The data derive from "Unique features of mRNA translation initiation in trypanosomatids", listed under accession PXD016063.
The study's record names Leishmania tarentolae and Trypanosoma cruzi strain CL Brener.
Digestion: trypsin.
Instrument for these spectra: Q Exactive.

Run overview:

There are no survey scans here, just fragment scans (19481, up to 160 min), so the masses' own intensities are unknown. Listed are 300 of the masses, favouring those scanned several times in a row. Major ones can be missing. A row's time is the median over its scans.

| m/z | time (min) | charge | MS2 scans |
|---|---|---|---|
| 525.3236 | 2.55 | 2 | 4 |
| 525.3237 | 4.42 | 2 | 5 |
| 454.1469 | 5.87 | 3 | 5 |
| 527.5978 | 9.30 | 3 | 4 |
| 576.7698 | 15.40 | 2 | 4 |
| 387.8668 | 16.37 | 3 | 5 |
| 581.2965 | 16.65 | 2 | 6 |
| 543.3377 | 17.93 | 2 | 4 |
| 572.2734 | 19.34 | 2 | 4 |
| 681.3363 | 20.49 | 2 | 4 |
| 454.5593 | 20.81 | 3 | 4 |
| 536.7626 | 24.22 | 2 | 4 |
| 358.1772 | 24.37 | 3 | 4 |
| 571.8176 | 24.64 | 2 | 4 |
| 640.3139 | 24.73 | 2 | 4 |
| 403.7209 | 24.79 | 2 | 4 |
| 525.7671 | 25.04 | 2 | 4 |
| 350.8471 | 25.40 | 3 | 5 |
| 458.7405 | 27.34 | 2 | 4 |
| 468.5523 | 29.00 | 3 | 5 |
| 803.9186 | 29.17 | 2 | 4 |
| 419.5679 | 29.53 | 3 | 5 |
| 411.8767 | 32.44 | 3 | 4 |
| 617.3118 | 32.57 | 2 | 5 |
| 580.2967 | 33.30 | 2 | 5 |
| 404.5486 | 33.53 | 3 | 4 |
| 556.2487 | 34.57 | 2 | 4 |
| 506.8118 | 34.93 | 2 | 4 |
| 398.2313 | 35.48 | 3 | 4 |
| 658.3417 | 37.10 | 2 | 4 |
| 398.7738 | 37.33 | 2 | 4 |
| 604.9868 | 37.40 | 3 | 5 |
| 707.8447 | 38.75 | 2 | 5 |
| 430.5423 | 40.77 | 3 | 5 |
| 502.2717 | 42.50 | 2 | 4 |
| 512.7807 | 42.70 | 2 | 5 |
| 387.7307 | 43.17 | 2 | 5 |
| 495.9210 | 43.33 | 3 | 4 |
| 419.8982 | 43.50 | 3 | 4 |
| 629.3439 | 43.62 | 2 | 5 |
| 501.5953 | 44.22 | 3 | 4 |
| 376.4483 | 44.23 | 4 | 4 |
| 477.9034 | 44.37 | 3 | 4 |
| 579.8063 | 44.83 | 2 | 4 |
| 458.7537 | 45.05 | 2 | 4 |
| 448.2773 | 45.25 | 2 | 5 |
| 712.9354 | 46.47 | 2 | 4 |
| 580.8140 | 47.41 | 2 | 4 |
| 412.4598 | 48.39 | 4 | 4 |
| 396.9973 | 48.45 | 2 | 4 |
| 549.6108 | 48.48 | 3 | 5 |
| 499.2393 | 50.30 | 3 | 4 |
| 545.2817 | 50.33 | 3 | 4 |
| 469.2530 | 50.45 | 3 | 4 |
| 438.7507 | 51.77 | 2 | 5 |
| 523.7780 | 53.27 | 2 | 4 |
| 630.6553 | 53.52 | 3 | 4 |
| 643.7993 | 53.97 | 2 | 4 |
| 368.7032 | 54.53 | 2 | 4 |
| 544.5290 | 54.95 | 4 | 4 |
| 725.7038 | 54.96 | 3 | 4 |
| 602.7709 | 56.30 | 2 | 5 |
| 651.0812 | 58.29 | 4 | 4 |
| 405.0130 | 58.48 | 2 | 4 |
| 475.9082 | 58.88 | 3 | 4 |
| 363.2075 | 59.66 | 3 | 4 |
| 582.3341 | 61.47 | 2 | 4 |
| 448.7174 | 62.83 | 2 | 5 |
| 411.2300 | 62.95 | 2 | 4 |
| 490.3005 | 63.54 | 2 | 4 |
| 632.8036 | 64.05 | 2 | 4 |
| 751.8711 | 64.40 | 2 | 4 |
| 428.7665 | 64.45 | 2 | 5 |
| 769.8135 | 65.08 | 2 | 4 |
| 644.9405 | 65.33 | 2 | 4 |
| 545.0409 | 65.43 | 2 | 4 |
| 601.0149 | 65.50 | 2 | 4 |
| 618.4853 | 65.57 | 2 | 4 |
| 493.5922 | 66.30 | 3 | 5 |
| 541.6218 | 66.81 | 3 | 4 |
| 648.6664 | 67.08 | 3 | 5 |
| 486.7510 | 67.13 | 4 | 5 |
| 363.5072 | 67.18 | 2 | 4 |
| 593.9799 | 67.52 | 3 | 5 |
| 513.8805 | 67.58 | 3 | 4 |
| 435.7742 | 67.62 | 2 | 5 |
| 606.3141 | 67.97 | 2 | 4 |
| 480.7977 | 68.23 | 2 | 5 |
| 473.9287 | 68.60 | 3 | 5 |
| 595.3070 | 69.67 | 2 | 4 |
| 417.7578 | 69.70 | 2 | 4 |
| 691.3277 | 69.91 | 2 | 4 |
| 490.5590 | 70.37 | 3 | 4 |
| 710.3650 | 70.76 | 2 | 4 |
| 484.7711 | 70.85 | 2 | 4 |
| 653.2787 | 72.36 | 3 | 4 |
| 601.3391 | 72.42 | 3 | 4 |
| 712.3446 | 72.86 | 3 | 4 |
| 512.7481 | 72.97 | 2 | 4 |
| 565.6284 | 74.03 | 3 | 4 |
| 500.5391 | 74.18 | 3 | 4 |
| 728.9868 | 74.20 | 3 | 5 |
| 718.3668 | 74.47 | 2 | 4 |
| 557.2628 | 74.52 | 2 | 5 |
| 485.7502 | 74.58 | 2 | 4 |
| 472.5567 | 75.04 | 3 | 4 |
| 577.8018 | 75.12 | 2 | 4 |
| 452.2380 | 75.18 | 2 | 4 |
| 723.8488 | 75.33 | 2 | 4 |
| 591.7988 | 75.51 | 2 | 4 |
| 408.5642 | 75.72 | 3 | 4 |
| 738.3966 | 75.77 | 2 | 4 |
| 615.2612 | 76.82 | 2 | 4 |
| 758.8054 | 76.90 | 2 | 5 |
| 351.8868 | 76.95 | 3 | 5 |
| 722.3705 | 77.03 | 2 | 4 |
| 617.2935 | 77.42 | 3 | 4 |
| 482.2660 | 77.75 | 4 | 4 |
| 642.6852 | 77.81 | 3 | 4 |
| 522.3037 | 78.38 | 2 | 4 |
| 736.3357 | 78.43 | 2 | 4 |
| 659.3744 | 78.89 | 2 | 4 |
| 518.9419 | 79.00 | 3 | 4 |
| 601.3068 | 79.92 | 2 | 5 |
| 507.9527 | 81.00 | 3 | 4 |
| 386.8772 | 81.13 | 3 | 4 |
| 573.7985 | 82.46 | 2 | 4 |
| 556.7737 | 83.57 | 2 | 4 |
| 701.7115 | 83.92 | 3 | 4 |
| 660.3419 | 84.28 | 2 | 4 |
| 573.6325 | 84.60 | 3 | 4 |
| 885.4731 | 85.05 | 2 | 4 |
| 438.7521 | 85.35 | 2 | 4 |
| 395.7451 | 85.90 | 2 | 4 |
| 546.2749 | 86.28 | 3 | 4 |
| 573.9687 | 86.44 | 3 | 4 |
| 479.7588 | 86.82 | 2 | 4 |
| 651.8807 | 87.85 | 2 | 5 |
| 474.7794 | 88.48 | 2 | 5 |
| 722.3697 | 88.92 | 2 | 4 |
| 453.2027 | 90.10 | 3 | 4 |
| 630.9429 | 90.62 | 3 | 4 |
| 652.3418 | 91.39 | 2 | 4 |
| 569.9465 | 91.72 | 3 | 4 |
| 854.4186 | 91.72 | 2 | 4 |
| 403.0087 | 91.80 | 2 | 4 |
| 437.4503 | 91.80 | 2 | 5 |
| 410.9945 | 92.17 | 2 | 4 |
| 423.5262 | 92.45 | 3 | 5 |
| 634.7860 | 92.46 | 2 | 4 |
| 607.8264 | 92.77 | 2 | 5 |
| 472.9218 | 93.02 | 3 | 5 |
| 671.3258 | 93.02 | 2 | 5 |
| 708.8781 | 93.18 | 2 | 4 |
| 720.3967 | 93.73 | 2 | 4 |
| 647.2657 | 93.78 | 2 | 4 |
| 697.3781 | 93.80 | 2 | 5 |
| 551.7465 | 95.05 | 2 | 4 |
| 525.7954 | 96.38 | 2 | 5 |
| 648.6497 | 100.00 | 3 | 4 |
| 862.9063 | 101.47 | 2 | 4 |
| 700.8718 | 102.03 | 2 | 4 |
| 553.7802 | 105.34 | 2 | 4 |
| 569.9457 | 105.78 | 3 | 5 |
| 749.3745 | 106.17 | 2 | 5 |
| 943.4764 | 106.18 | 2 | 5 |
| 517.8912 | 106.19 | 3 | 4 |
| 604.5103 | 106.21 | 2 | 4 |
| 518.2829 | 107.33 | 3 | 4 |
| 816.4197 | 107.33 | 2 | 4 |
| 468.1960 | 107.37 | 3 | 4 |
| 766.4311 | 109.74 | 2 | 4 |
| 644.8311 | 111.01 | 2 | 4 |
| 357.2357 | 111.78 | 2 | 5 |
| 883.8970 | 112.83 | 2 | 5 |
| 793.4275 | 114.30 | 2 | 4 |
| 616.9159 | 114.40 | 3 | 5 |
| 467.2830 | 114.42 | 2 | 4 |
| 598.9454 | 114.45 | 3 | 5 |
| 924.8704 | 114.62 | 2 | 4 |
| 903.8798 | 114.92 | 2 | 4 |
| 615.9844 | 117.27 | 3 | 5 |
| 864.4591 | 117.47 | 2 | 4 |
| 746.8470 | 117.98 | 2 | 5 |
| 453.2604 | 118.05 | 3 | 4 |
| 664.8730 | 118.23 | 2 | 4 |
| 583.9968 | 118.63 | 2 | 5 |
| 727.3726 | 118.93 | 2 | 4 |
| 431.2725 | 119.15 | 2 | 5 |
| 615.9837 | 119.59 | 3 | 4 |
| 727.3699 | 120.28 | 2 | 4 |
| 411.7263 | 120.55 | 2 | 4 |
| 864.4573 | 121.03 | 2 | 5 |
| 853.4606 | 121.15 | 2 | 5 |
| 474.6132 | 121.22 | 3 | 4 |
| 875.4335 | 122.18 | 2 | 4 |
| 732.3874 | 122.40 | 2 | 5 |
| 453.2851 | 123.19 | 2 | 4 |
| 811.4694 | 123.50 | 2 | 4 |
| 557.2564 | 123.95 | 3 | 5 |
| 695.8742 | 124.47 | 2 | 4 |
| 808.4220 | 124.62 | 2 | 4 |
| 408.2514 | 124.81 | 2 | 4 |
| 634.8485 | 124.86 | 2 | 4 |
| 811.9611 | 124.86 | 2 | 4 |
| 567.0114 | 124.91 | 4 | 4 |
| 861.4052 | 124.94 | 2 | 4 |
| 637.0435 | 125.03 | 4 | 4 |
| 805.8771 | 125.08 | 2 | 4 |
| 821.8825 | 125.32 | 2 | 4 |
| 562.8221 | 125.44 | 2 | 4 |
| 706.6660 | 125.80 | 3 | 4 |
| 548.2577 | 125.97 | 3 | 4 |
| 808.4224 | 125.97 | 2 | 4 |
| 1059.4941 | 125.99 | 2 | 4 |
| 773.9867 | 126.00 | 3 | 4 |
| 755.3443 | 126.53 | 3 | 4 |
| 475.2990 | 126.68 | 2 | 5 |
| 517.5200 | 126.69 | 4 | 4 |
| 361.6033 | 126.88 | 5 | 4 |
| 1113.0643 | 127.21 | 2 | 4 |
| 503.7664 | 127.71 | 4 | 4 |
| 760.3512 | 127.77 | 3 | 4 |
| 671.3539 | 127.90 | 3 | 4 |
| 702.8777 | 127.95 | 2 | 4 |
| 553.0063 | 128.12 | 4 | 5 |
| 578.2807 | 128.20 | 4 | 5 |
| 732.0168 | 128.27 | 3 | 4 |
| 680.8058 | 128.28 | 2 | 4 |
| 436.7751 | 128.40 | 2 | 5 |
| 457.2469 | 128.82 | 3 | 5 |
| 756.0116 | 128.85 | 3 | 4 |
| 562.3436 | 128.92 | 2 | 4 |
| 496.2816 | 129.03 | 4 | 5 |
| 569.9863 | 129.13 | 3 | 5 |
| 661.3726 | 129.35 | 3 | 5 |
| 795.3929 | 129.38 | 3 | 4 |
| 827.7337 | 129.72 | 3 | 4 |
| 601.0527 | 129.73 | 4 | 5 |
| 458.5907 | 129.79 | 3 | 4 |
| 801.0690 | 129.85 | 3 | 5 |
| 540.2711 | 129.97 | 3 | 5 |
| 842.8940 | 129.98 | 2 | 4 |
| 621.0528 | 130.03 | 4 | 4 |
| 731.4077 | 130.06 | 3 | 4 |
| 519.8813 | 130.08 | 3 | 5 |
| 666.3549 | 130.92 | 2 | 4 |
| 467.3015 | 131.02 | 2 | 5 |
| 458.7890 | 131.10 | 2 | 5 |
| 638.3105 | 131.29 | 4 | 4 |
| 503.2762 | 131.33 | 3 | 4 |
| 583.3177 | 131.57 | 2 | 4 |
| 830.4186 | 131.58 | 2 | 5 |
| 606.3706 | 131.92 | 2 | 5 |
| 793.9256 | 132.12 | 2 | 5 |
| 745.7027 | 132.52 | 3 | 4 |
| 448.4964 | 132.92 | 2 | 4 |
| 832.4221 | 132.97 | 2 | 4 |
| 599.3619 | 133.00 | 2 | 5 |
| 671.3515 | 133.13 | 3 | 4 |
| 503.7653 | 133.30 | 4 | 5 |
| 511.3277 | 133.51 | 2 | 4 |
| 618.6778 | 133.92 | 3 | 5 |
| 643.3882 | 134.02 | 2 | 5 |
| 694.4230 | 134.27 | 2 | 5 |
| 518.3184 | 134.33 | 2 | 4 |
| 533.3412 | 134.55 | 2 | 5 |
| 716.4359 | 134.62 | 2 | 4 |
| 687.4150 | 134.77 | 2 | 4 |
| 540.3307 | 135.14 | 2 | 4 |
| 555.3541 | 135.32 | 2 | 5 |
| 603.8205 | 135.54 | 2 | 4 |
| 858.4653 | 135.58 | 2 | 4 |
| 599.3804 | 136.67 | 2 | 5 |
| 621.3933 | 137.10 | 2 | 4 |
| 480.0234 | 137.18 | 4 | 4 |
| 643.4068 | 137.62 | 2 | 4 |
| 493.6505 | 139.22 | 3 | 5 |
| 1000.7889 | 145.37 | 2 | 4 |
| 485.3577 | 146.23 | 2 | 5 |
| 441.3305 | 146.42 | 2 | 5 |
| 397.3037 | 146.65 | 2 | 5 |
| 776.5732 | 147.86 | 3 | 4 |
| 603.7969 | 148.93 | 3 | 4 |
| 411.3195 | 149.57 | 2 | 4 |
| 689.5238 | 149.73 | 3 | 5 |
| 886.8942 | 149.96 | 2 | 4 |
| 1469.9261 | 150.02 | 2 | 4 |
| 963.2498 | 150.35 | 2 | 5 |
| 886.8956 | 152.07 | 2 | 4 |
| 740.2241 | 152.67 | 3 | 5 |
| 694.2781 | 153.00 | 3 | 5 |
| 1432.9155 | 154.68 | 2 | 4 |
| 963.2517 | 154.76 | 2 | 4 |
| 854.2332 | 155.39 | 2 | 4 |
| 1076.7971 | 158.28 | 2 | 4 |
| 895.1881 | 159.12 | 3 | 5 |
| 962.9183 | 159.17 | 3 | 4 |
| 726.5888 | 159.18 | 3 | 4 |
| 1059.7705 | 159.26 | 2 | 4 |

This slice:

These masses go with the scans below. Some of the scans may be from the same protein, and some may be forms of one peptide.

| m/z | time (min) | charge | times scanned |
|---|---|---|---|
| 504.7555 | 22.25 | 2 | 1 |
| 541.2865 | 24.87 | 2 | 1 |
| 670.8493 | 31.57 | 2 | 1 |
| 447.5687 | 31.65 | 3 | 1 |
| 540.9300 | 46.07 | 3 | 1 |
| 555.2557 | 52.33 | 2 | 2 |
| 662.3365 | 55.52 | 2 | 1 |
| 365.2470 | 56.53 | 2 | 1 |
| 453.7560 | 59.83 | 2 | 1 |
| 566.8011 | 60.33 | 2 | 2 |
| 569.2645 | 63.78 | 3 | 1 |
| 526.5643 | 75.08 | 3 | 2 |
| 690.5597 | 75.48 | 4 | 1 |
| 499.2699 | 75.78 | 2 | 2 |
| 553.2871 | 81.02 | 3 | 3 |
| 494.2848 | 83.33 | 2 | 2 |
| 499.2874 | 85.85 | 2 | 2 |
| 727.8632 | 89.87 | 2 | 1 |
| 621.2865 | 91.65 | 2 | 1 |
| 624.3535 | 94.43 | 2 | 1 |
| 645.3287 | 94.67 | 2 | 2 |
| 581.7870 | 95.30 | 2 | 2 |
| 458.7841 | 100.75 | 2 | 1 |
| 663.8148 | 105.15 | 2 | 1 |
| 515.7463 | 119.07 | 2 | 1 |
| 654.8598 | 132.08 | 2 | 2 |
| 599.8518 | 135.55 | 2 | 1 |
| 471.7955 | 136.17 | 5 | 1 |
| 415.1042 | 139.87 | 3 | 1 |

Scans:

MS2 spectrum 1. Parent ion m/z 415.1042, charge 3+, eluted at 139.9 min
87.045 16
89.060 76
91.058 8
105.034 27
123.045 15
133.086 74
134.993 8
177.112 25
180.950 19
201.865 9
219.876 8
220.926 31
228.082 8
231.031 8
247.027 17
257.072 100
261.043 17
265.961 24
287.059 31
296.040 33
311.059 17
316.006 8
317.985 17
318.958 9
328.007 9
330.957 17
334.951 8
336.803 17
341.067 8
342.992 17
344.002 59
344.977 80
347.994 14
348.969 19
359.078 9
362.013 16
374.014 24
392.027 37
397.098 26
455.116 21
Explained peaks: -
Call: unidentified

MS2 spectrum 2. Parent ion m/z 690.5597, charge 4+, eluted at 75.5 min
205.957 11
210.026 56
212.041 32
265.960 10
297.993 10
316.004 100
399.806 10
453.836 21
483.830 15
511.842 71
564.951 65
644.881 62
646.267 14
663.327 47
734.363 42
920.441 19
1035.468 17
Explained peaks:
663.327,y5+
734.363,y6+ +A
920.441,y7+ +W
1035.468,y8+ +D
646.267,b13-H2O++
Call: QASHAEGEHTSSSLNSTDWATQMQR (60%); or anything else (40%)

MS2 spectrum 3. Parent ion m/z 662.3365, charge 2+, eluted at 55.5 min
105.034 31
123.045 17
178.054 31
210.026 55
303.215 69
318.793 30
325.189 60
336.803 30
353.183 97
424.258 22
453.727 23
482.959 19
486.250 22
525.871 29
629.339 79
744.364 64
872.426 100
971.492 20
Explained peaks:
303.215,y2+ +KR
629.339,y6+
744.364,y7+ +D
872.426,y8+ +Q
971.492,y9+ +V
486.250,y9++
353.183,b4+
325.189,a4+
Call: [Gln->pyro-Glu]-QGALVQDGGPDKR (90%)

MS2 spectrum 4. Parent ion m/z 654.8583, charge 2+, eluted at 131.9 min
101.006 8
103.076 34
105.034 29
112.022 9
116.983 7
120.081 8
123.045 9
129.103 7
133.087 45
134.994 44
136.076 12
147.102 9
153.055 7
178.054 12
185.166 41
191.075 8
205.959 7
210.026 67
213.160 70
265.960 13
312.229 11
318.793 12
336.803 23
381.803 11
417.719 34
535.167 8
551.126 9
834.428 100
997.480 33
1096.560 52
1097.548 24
Explained peaks: -
Call: no reliable match

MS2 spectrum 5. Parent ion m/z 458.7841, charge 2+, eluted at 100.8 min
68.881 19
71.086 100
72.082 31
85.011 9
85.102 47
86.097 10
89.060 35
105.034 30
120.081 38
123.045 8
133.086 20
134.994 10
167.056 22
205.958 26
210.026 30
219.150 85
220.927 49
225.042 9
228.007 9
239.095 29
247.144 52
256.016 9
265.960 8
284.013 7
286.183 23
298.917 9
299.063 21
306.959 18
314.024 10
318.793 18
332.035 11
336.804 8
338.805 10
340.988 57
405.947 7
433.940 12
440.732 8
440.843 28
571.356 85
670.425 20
Explained peaks:
571.356,y5+
286.183,y5++
670.425,y6+ +V
247.144,b2+ +FV
219.150,a2+
72.082,V immonium
86.097,L/I immonium
120.081,F immonium
Call: FVVPLSVR (90%)

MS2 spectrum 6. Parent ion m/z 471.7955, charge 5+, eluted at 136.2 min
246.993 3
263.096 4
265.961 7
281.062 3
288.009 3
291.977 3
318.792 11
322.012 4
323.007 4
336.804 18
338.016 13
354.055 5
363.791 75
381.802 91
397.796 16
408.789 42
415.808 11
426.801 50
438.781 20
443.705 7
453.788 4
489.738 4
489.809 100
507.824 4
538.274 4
Explained peaks: -
Call: not identified

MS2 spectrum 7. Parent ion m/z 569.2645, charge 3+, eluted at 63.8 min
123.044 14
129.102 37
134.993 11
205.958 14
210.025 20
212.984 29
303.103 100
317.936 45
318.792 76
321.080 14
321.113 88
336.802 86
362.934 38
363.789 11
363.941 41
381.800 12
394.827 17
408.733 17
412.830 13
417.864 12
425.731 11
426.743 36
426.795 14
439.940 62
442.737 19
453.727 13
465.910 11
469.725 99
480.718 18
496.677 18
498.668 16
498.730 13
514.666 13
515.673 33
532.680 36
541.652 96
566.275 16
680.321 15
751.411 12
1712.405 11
Explained peaks:
566.275,y4+
680.321,y5+ +N
Call: KTQTDEHWNPYMR (60%); or anything else (40%)

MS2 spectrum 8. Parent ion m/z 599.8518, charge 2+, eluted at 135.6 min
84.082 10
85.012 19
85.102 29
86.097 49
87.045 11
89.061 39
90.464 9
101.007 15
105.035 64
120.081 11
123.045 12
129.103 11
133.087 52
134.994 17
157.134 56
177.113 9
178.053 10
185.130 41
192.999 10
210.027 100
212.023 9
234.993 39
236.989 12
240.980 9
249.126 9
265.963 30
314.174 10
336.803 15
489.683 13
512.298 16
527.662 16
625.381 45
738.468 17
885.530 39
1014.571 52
Explained peaks:
512.298,y4+
625.381,y5+ +L
738.468,y6+ +L
885.530,y7+ +F
1014.571,y8+ +E
185.130,b2+ +AL
314.174,b3+ +E
157.134,a2+
86.097,L/I immonium
120.081,F immonium
Call: ALEFLLSHLR (99%)

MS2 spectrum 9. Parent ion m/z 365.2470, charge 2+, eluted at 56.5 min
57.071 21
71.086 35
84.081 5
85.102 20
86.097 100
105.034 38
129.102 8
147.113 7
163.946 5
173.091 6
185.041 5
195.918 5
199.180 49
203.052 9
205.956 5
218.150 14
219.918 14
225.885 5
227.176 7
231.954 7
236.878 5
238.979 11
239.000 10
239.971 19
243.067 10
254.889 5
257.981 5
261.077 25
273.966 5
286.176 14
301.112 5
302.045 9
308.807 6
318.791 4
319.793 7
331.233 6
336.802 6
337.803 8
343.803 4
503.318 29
Explained peaks:
147.113,y1+ +K
218.150,y2+ +A
331.233,y3+ +L
503.318,y5+ +TA
227.176,b2+ +LI
129.102,y1-H2O+
199.180,a2+
286.176,internal-ITA
84.081,K-NH3 immonium
86.097,L/I immonium
Call: LITALAK (90%)

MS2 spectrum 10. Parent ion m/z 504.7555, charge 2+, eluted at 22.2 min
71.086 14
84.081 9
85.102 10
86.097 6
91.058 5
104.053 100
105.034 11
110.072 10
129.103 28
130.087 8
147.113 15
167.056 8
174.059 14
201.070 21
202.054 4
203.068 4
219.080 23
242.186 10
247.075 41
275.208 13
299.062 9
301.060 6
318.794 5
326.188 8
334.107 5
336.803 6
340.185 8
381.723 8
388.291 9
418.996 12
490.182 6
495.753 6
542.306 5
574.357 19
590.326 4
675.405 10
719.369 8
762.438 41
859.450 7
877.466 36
Explained peaks:
147.113,y1+ +K
275.208,y2+ +K
388.291,y3+ +L
574.357,y5+ +GE
675.405,y6+ +T
762.438,y7+ +S
381.723,y7++
877.466,y8+ +D
247.075,b2+ +MD
334.107,b3+ +S
129.103,y1-H2O+
130.087,y1-NH3+
859.450,y8-H2O+
219.080,a2+
495.753,precursor-H2O++
203.068,internal-DS
242.186,internal-LK
84.081,K-NH3 immonium
86.097,L/I immonium
104.053,M immonium
Call: MDSTGELKK (99%)

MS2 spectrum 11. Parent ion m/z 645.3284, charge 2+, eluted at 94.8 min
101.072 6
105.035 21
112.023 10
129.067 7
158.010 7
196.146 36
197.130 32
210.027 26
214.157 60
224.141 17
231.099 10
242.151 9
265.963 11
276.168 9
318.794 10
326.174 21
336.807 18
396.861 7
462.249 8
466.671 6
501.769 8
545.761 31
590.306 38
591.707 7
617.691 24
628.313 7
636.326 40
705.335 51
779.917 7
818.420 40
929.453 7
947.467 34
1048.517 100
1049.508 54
Explained peaks:
276.168,y2+ +TR
462.249,y3+ +W
590.306,y4+ +Q
705.335,y5+ +D
818.420,y6+ +I
947.467,y7+ +E
1048.517,y8+ +T
242.151,b2+ +QI
929.453,y7-H2O+
224.141,b2-H2O+
326.174,b3-NH3+
101.072,a1+
214.157,a2+
636.326,precursor-H2O++
231.099,internal-TE
Call: QITEIDQWTR (99%)

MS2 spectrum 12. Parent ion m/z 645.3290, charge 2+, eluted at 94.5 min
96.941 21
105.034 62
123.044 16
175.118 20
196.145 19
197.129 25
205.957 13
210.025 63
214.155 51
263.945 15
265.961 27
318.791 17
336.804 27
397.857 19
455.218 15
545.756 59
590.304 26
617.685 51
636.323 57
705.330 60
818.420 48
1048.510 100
Same precursor as scan 11 and at about the same time. Shared peaks include scan 11's y4+, y5+, y6+ and y8+.
Explained peaks:
175.118,y1+ +R
590.304,y4+ +QWT
705.330,y5+ +D
818.420,y6+ +I
1048.510,y8+ +TE
455.218,b4-NH3+
214.155,a2+
636.323,precursor-H2O++
Call: QITEIDQWTR (99%)

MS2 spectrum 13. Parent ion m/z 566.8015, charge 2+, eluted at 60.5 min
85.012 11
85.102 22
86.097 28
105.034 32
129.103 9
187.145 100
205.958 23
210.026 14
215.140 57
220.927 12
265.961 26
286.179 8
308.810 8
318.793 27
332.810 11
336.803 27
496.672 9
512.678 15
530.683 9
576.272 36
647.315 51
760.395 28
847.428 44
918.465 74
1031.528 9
Explained peaks:
576.272,y5+
647.315,y6+ +A
760.395,y7+ +L
847.428,y8+ +S
918.465,y9+ +A
215.140,b2+ +TL
286.179,b3+ +A
187.145,a2+
86.097,L/I immonium
Call: TLASLAGQSER (99%)

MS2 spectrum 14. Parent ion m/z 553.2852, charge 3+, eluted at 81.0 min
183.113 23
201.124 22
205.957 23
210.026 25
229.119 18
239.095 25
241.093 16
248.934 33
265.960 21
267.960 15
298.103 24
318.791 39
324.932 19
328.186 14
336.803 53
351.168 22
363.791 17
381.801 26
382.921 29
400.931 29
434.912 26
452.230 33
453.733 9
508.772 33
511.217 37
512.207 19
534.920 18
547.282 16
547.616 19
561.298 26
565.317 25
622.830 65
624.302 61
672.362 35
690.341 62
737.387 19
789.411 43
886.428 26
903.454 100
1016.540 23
Explained peaks:
561.298,y4+
690.341,y5+ +E
789.411,y6+ +V
903.454,y7+ +N
452.230,y7++
1016.540,y8+ +I
508.772,y8++
565.317,y9++ +L
622.830,y10++ +D
672.362,y11++ +V
886.428,y7-NH3+
298.103,b3-NH3+
511.217,b5-H2O+
624.302,b6-H2O+
737.387,b7-H2O+
547.282,precursor-H2O+++
201.124,internal-EV-CO
229.119,internal-EV
328.186,internal-VDL
547.616,precursor-H2O+++ isotope
Call: QGEVDLINVEEREK (99%)

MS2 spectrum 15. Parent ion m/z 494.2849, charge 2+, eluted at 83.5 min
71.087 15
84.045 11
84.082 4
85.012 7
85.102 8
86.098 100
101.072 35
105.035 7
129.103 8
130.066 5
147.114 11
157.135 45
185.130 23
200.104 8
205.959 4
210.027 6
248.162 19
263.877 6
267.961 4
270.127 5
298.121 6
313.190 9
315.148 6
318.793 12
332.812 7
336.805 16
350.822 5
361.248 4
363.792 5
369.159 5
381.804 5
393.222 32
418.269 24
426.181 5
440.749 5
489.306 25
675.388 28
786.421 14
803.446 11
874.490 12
Explained peaks:
147.114,y1+ +K
248.162,y2+ +T
361.248,y3+ +L
418.269,y4+ +G
489.306,y5+ +A
675.388,y6+ +W
803.446,y7+ +Q
874.490,y8+ +A
185.130,b2+ +LA
313.190,b3+ +Q
129.103,y1-H2O+
786.421,y7-NH3+
393.222,y7-H2O++
157.135,a2+
200.104,internal-AQ
315.148,internal-QW
84.045,Q-NH3 immonium
84.082,K-NH3 immonium
86.098,L/I immonium
101.072,Q immonium
Call: LAQWAGLTK (99%)

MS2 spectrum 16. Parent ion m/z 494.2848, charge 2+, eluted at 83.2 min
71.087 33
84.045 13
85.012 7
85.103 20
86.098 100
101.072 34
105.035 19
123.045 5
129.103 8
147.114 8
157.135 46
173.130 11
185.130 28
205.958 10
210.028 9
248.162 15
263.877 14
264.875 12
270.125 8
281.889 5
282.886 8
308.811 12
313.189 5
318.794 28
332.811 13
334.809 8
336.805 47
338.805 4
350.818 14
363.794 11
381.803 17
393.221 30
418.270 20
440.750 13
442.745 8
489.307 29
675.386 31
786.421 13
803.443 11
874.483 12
Same precursor as scan 15 and at about the same time. Shared peaks include that scan's b3+, y1+, y2+, y4+, y5+, y6+, y7+ and y8+.
Explained peaks:
147.114,y1+ +K
248.162,y2+ +T
418.270,y4+ +GL
489.307,y5+ +A
675.386,y6+ +W
803.443,y7+ +Q
874.483,y8+ +A
185.130,b2+ +LA
313.189,b3+ +Q
129.103,y1-H2O+
786.421,y7-NH3+
393.221,y7-H2O++
157.135,a2+
84.045,Q-NH3 immonium
86.098,L/I immonium
101.072,Q immonium
Call: LAQWAGLTK (99%)

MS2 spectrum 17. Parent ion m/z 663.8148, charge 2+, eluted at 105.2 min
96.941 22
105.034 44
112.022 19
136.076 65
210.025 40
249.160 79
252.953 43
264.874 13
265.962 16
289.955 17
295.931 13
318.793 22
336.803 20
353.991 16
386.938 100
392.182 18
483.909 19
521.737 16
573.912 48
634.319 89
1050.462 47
Explained peaks:
634.319,y5+
1050.462,y9+
392.182,b3+ +YID
249.160,a2+
136.076,Y immonium
Call: YIDVSDPFNEK (90%)

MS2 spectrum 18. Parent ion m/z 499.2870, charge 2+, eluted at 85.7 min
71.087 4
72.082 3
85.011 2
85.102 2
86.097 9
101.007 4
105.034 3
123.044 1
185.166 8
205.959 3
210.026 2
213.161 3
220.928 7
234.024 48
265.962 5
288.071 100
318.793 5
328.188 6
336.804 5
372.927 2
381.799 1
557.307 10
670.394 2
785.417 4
Explained peaks:
557.307,y5+
670.394,y6+ +L
785.417,y7+ +D
213.161,b2+ +LV
328.188,b3+ +D
185.166,a2+
72.082,V immonium
86.097,L/I immonium
Call: LVDLPGVER (90%)

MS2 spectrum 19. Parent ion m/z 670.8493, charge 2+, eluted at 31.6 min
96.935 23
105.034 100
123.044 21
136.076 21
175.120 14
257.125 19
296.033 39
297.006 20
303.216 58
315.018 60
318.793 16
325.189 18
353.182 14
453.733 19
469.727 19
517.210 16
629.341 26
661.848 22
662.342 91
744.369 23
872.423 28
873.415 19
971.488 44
Relative to scan 3, this peptide measures about 17.03 Da heavier. Shared peaks include that scan's y2+, y6+, y7+, y8+ and y9+.
Explained peaks:
175.120,y1+ +R
303.216,y2+ +K
629.341,y6+
744.369,y7+ +D
872.423,y8+ +Q
971.488,y9+ +V
257.125,b3+ +QGA
353.182,b4-NH3+
661.848,precursor-H2O++
662.342,precursor-NH3++
Call: QGALVQDGGPDKR (99%)

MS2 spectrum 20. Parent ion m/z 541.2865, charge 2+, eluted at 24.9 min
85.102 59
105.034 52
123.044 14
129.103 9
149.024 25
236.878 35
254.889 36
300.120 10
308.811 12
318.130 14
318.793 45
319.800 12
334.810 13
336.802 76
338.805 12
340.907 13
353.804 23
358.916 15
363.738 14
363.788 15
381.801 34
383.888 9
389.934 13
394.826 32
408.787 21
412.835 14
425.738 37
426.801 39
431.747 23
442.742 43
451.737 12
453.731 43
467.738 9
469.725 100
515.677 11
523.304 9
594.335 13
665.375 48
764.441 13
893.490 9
Explained peaks:
523.304,y4+
594.335,y5+ +A
665.375,y6+ +A
764.441,y7+ +V
893.490,y8+ +E
318.130,b3+ +TSE
300.120,b3-H2O+
Call: TSEVAAGKYR (90%)

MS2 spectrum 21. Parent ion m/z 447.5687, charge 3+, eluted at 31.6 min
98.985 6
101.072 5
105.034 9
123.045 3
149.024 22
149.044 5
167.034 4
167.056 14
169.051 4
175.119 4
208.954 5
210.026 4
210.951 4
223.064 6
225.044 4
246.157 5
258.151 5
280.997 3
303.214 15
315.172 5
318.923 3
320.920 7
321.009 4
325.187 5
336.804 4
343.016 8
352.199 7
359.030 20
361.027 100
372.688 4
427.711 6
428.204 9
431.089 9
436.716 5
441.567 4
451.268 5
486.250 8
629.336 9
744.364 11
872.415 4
The same neutral mass as scan 19, in a different charge state and at about the same time. The peaks in common include that scan's y1+, y2+, y6+, y7+ and y8+.
Explained peaks:
175.119,y1+ +R
303.214,y2+ +K
258.151,y4++ +PD
629.336,y6+ +GG
315.172,y6++
744.364,y7+ +D
372.688,y7++
872.415,y8+ +Q
436.716,y8++
486.250,y9++ +V
427.711,y8-H2O++
428.204,y8-NH3++
352.199,b4-H2O+
451.268,b5-H2O+
101.072,a1+
441.567,precursor-H2O+++
Call: QGALVQDGGPDKR (99%)

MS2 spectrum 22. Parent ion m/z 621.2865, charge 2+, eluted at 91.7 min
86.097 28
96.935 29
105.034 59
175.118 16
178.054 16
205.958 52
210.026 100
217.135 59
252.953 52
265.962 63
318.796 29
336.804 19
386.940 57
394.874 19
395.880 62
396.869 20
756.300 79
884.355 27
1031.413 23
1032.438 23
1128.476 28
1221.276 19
Explained peaks:
175.118,y1+ +R
756.300,y6+
884.355,y7+ +Q
1031.413,y8+ +F
1128.476,y9+ +P
86.097,L/I immonium
Call: IPFQGYDMDR (99%)

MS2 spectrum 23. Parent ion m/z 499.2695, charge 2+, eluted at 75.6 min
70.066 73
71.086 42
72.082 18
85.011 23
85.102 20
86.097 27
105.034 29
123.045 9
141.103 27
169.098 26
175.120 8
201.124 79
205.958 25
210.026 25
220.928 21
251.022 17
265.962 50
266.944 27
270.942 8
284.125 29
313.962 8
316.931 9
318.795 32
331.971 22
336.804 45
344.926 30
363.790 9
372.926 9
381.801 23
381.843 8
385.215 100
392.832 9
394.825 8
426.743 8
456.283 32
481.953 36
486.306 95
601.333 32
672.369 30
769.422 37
Explained peaks:
175.120,y1+ +R
486.306,y4+ +PIT
601.333,y5+ +D
672.369,y6+ +A
769.422,y7+ +P
385.215,y7++
201.124,a2+
141.103,internal-PA-CO
169.098,internal-PA
284.125,internal-PAD
70.066,P immonium
86.097,L/I immonium
Call: DLPADPITR (99%)

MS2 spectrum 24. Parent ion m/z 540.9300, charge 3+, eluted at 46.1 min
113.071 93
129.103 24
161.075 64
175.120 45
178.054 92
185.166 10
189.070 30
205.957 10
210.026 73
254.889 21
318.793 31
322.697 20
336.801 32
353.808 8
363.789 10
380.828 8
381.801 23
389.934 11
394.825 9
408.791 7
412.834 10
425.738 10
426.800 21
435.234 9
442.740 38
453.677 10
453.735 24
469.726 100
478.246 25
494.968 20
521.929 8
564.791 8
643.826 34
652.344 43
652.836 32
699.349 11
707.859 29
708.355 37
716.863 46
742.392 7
Explained peaks:
175.120,y1+ +R
322.697,y5++
652.344,y11++
435.234,y11+++
716.863,y12++ +E
478.246,y12+++
189.070,b2+ +GM
742.392,y6-NH3+
564.791,y9-NH3++
643.826,y11-NH3++
707.859,y12-H2O++
708.355,y12-NH3++
161.075,a2+
Call: GMESATERDELARR (90%)

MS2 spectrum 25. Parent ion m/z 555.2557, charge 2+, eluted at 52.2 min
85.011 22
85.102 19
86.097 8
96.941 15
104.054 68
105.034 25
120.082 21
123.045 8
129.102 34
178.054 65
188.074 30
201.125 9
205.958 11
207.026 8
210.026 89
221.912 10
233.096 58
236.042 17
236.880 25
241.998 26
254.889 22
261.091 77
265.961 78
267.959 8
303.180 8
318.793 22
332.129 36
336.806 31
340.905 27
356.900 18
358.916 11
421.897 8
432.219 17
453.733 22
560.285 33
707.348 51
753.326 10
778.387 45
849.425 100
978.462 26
Explained peaks:
303.180,y2+ +QR
432.219,y3+ +E
560.285,y4+ +Q
707.348,y5+ +F
778.387,y6+ +A
849.425,y7+ +A
978.462,y8+ +E
261.091,b2+ +ME
332.129,b3+ +A
233.096,a2+
104.054,M immonium
120.082,F immonium
Call: MEAAFQEQR (99%)

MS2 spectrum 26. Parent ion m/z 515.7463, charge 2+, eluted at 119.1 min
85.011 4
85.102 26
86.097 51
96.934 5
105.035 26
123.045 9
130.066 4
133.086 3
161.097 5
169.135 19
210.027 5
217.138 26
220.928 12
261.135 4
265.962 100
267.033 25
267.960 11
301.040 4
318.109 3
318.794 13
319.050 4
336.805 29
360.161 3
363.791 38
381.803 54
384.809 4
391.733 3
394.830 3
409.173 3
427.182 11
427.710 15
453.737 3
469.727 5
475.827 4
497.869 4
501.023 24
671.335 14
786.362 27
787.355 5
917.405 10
Explained peaks:
671.335,y5+
786.362,y6+ +D
917.405,y7+ +M
360.161,b3+ +IMD
217.138,a2+
318.109,internal-MDA
86.097,L/I immonium
Call: IMDAMFFR (90%)

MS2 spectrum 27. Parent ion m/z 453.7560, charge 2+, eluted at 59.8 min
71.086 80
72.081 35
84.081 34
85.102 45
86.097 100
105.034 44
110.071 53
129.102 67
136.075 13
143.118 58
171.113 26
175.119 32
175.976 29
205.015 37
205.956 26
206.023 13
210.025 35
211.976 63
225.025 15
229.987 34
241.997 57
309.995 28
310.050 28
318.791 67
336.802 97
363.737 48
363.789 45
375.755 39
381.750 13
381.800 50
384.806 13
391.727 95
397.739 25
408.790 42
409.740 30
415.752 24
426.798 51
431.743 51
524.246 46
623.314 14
Explained peaks:
175.119,y1+ +R
524.246,y4+ +AYD
623.314,y5+ +V
171.113,b2+ +AV
143.118,a2+
72.081,V immonium
86.097,L/I immonium
136.075,Y immonium
Call: AVIVAYDR (70%); or anything else (30%)

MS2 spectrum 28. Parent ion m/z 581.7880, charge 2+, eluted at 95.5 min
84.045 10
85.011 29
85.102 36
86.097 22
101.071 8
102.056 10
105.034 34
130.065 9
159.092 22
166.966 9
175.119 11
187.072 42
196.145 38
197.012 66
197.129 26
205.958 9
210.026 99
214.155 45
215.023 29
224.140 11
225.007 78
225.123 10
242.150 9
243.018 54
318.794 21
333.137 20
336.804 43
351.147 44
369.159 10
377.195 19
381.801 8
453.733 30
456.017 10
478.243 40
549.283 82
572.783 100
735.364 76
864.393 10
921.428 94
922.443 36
Explained peaks:
175.119,y1+ +R
377.195,y3+ +AM
478.243,y4+ +T
549.283,y5+ +A
735.364,y6+ +W
864.393,y7+ +E
921.428,y8+ +G
242.150,b2+ +QL
224.140,b2-H2O+
225.123,b2-NH3+
101.071,a1+
214.155,a2+
572.783,precursor-H2O++
187.072,internal-GE
84.045,E-H2O immonium
86.097,L/I immonium
102.056,E immonium
159.092,W immonium
Call: QLGEWATAMR (99%)

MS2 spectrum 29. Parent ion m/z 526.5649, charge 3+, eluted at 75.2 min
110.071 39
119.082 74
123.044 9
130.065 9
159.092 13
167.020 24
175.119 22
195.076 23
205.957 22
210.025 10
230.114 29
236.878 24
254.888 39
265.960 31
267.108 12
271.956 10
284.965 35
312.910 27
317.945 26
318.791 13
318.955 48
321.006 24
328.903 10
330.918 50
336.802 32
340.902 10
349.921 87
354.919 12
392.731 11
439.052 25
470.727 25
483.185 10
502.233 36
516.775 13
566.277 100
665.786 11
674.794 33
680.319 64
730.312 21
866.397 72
Explained peaks:
175.119,y1+ +R
566.277,y4+ +PYM
680.319,y5+ +N
866.397,y6+ +W
502.233,y7++ +H
674.794,y10++ +TDE
230.114,b2+ +TQ
665.786,y10-H2O++
730.312,y11-NH3++
483.185,internal-TDEH
110.071,H immonium
159.092,W immonium
Call: TQTDEHWNPYMR (99%)

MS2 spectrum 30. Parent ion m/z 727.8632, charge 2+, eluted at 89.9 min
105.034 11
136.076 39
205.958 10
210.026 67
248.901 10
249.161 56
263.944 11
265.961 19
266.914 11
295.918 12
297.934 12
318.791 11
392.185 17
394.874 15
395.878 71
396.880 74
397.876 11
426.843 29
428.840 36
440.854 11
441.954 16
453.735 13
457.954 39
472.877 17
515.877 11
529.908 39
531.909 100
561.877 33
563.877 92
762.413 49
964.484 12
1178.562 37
Against scan 17, the neutral mass is about 128.10 Da heavier. Shared peaks include that scan's b3+. Shifted by that mass: scan 17's y5+ to 762.413 (y6+ here), y9+ to 1178.562 (y10+ here).
Explained peaks:
762.413,y6+
964.484,y8+ +SD
1178.562,y10+ +DV
392.185,b3+ +YID
249.161,a2+
136.076,Y immonium
Call: YIDVSDPFNEKK (90%)

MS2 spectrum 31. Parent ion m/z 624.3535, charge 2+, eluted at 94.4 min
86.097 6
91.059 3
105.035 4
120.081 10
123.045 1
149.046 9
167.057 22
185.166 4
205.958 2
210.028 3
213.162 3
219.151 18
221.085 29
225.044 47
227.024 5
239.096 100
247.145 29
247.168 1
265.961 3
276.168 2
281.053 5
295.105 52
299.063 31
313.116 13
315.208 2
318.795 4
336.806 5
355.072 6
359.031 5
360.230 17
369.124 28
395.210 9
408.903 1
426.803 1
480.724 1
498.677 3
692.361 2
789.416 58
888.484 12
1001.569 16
Explained peaks:
276.168,y2+ +TR
692.361,y6+
789.416,y7+ +P
395.210,y7++
888.484,y8+ +V
1001.569,y9+ +I
247.145,b2+ +FV
360.230,b3+ +I
219.151,a2+
86.097,L/I immonium
120.081,F immonium
Call: FVIVPSTVETR (99%)

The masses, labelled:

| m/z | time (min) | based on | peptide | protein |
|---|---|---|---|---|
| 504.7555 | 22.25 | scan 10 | MDSTGELKK | 40S ribosomal protein S12 (Q4CSL1) |
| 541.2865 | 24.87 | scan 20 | TSEVAAGKYR | Uncharacterized protein (Q4DNX8) |
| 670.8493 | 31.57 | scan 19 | QGALVQDGGPDKR | Uncharacterized protein (Q4DNX8) |
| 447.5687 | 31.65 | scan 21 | QGALVQDGGPDKR | Uncharacterized protein (Q4DNX8) |
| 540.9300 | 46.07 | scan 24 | GMESATERDELARR | Uncharacterized protein (Q4DNX8) |
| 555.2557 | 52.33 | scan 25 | MEAAFQEQR | Uncharacterized protein (Q4DNX8) |
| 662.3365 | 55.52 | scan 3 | [Gln->pyro-Glu]-QGALVQDGGPDKR | Uncharacterized protein (Q4DNX8) |
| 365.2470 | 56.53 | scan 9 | LITALAK | 40S ribosomal protein S12 (Q4CSL1) |
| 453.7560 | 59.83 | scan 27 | AVIVAYDR (uncertain) | Uncharacterized protein (Q4DNX8), if the peptide is right |
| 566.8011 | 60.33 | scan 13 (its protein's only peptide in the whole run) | TLASLAGQSER | Proteasome regulatory non-ATPase subunit 11, putative (Q4CYA0) (rests on one peptide) |
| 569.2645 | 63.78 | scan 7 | KTQTDEHWNPYMR (uncertain) | Uncharacterized protein (Q4DNX8), if the peptide is right |
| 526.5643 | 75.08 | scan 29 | TQTDEHWNPYMR | Uncharacterized protein (Q4DNX8) |
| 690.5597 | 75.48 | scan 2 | QASHAEGEHTSSSLNSTDWATQMQR (uncertain) | Uncharacterized protein (Q4DNX8), if the peptide is right |
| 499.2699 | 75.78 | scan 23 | DLPADPITR | 30S ribosomal protein S8 (Q4DY17) |
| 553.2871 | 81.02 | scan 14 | QGEVDLINVEEREK | 40S ribosomal protein S12 (Q4CSL1) |
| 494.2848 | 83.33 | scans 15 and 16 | LAQWAGLTK | 40S ribosomal protein S12 (Q4CSL1) |
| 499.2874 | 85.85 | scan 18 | LVDLPGVER | 30S ribosomal protein S8 (Q4DY17) |
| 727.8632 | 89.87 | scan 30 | YIDVSDPFNEKK | Uncharacterized protein (Q4DNX8) |
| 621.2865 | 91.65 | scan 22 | IPFQGYDMDR | Uncharacterized protein (Q4DNX8) |
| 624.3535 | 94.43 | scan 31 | FVIVPSTVETR | 30S ribosomal protein S8 (Q4DY17) |
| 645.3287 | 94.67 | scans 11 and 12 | QITEIDQWTR | Uncharacterized protein (Q4DNX8) |
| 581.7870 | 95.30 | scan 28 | QLGEWATAMR | Uncharacterized protein (Q4DNX8) |
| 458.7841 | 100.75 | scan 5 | FVVPLSVR | Uncharacterized protein (Q4DNX8) |
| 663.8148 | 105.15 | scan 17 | YIDVSDPFNEK | Uncharacterized protein (Q4DNX8) |
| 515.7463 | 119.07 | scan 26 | IMDAMFFR | Uncharacterized protein (Q4DNX8) |
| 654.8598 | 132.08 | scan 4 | not assigned | - |
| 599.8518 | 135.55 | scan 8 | ALEFLLSHLR | 40S ribosomal protein S12 (Q4CSL1) |
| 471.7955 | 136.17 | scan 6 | not assigned | - |
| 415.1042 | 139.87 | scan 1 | not assigned | - |

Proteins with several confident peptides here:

- Scans 3, 5, 11, 12, 17, 19, 20, 21, 22, 24, 25, 26, 28, 29 and 30: 12 peptides of Uncharacterized protein (Tc00.1047053509099.80, Q4DNX8, Trypanosoma cruzi). These scans cover residues 141-149, 154-167, 273-282, 378-390, 401-408, 415-426, 705-714, 787-794, 959-970, 985-994 and 998-1007 of its 1175 residues. Scans 2, 7 and 27 may belong here too.
- Scans 8, 9, 10, 14, 15 and 16: 5 peptides of 40S ribosomal protein S12 (Tc00.1047053503395.50, Q4CSL1, Trypanosoma cruzi). These scans cover residues 76-114 and 132-141 of its 141 residues.
- Scans 18, 23 and 31: 3 peptides of 30S ribosomal protein S8 (Tc00.1047053506357.110, Q4DY17, Trypanosoma cruzi). These scans cover residues 91-99, 102-110 and 172-182 of its 285 residues.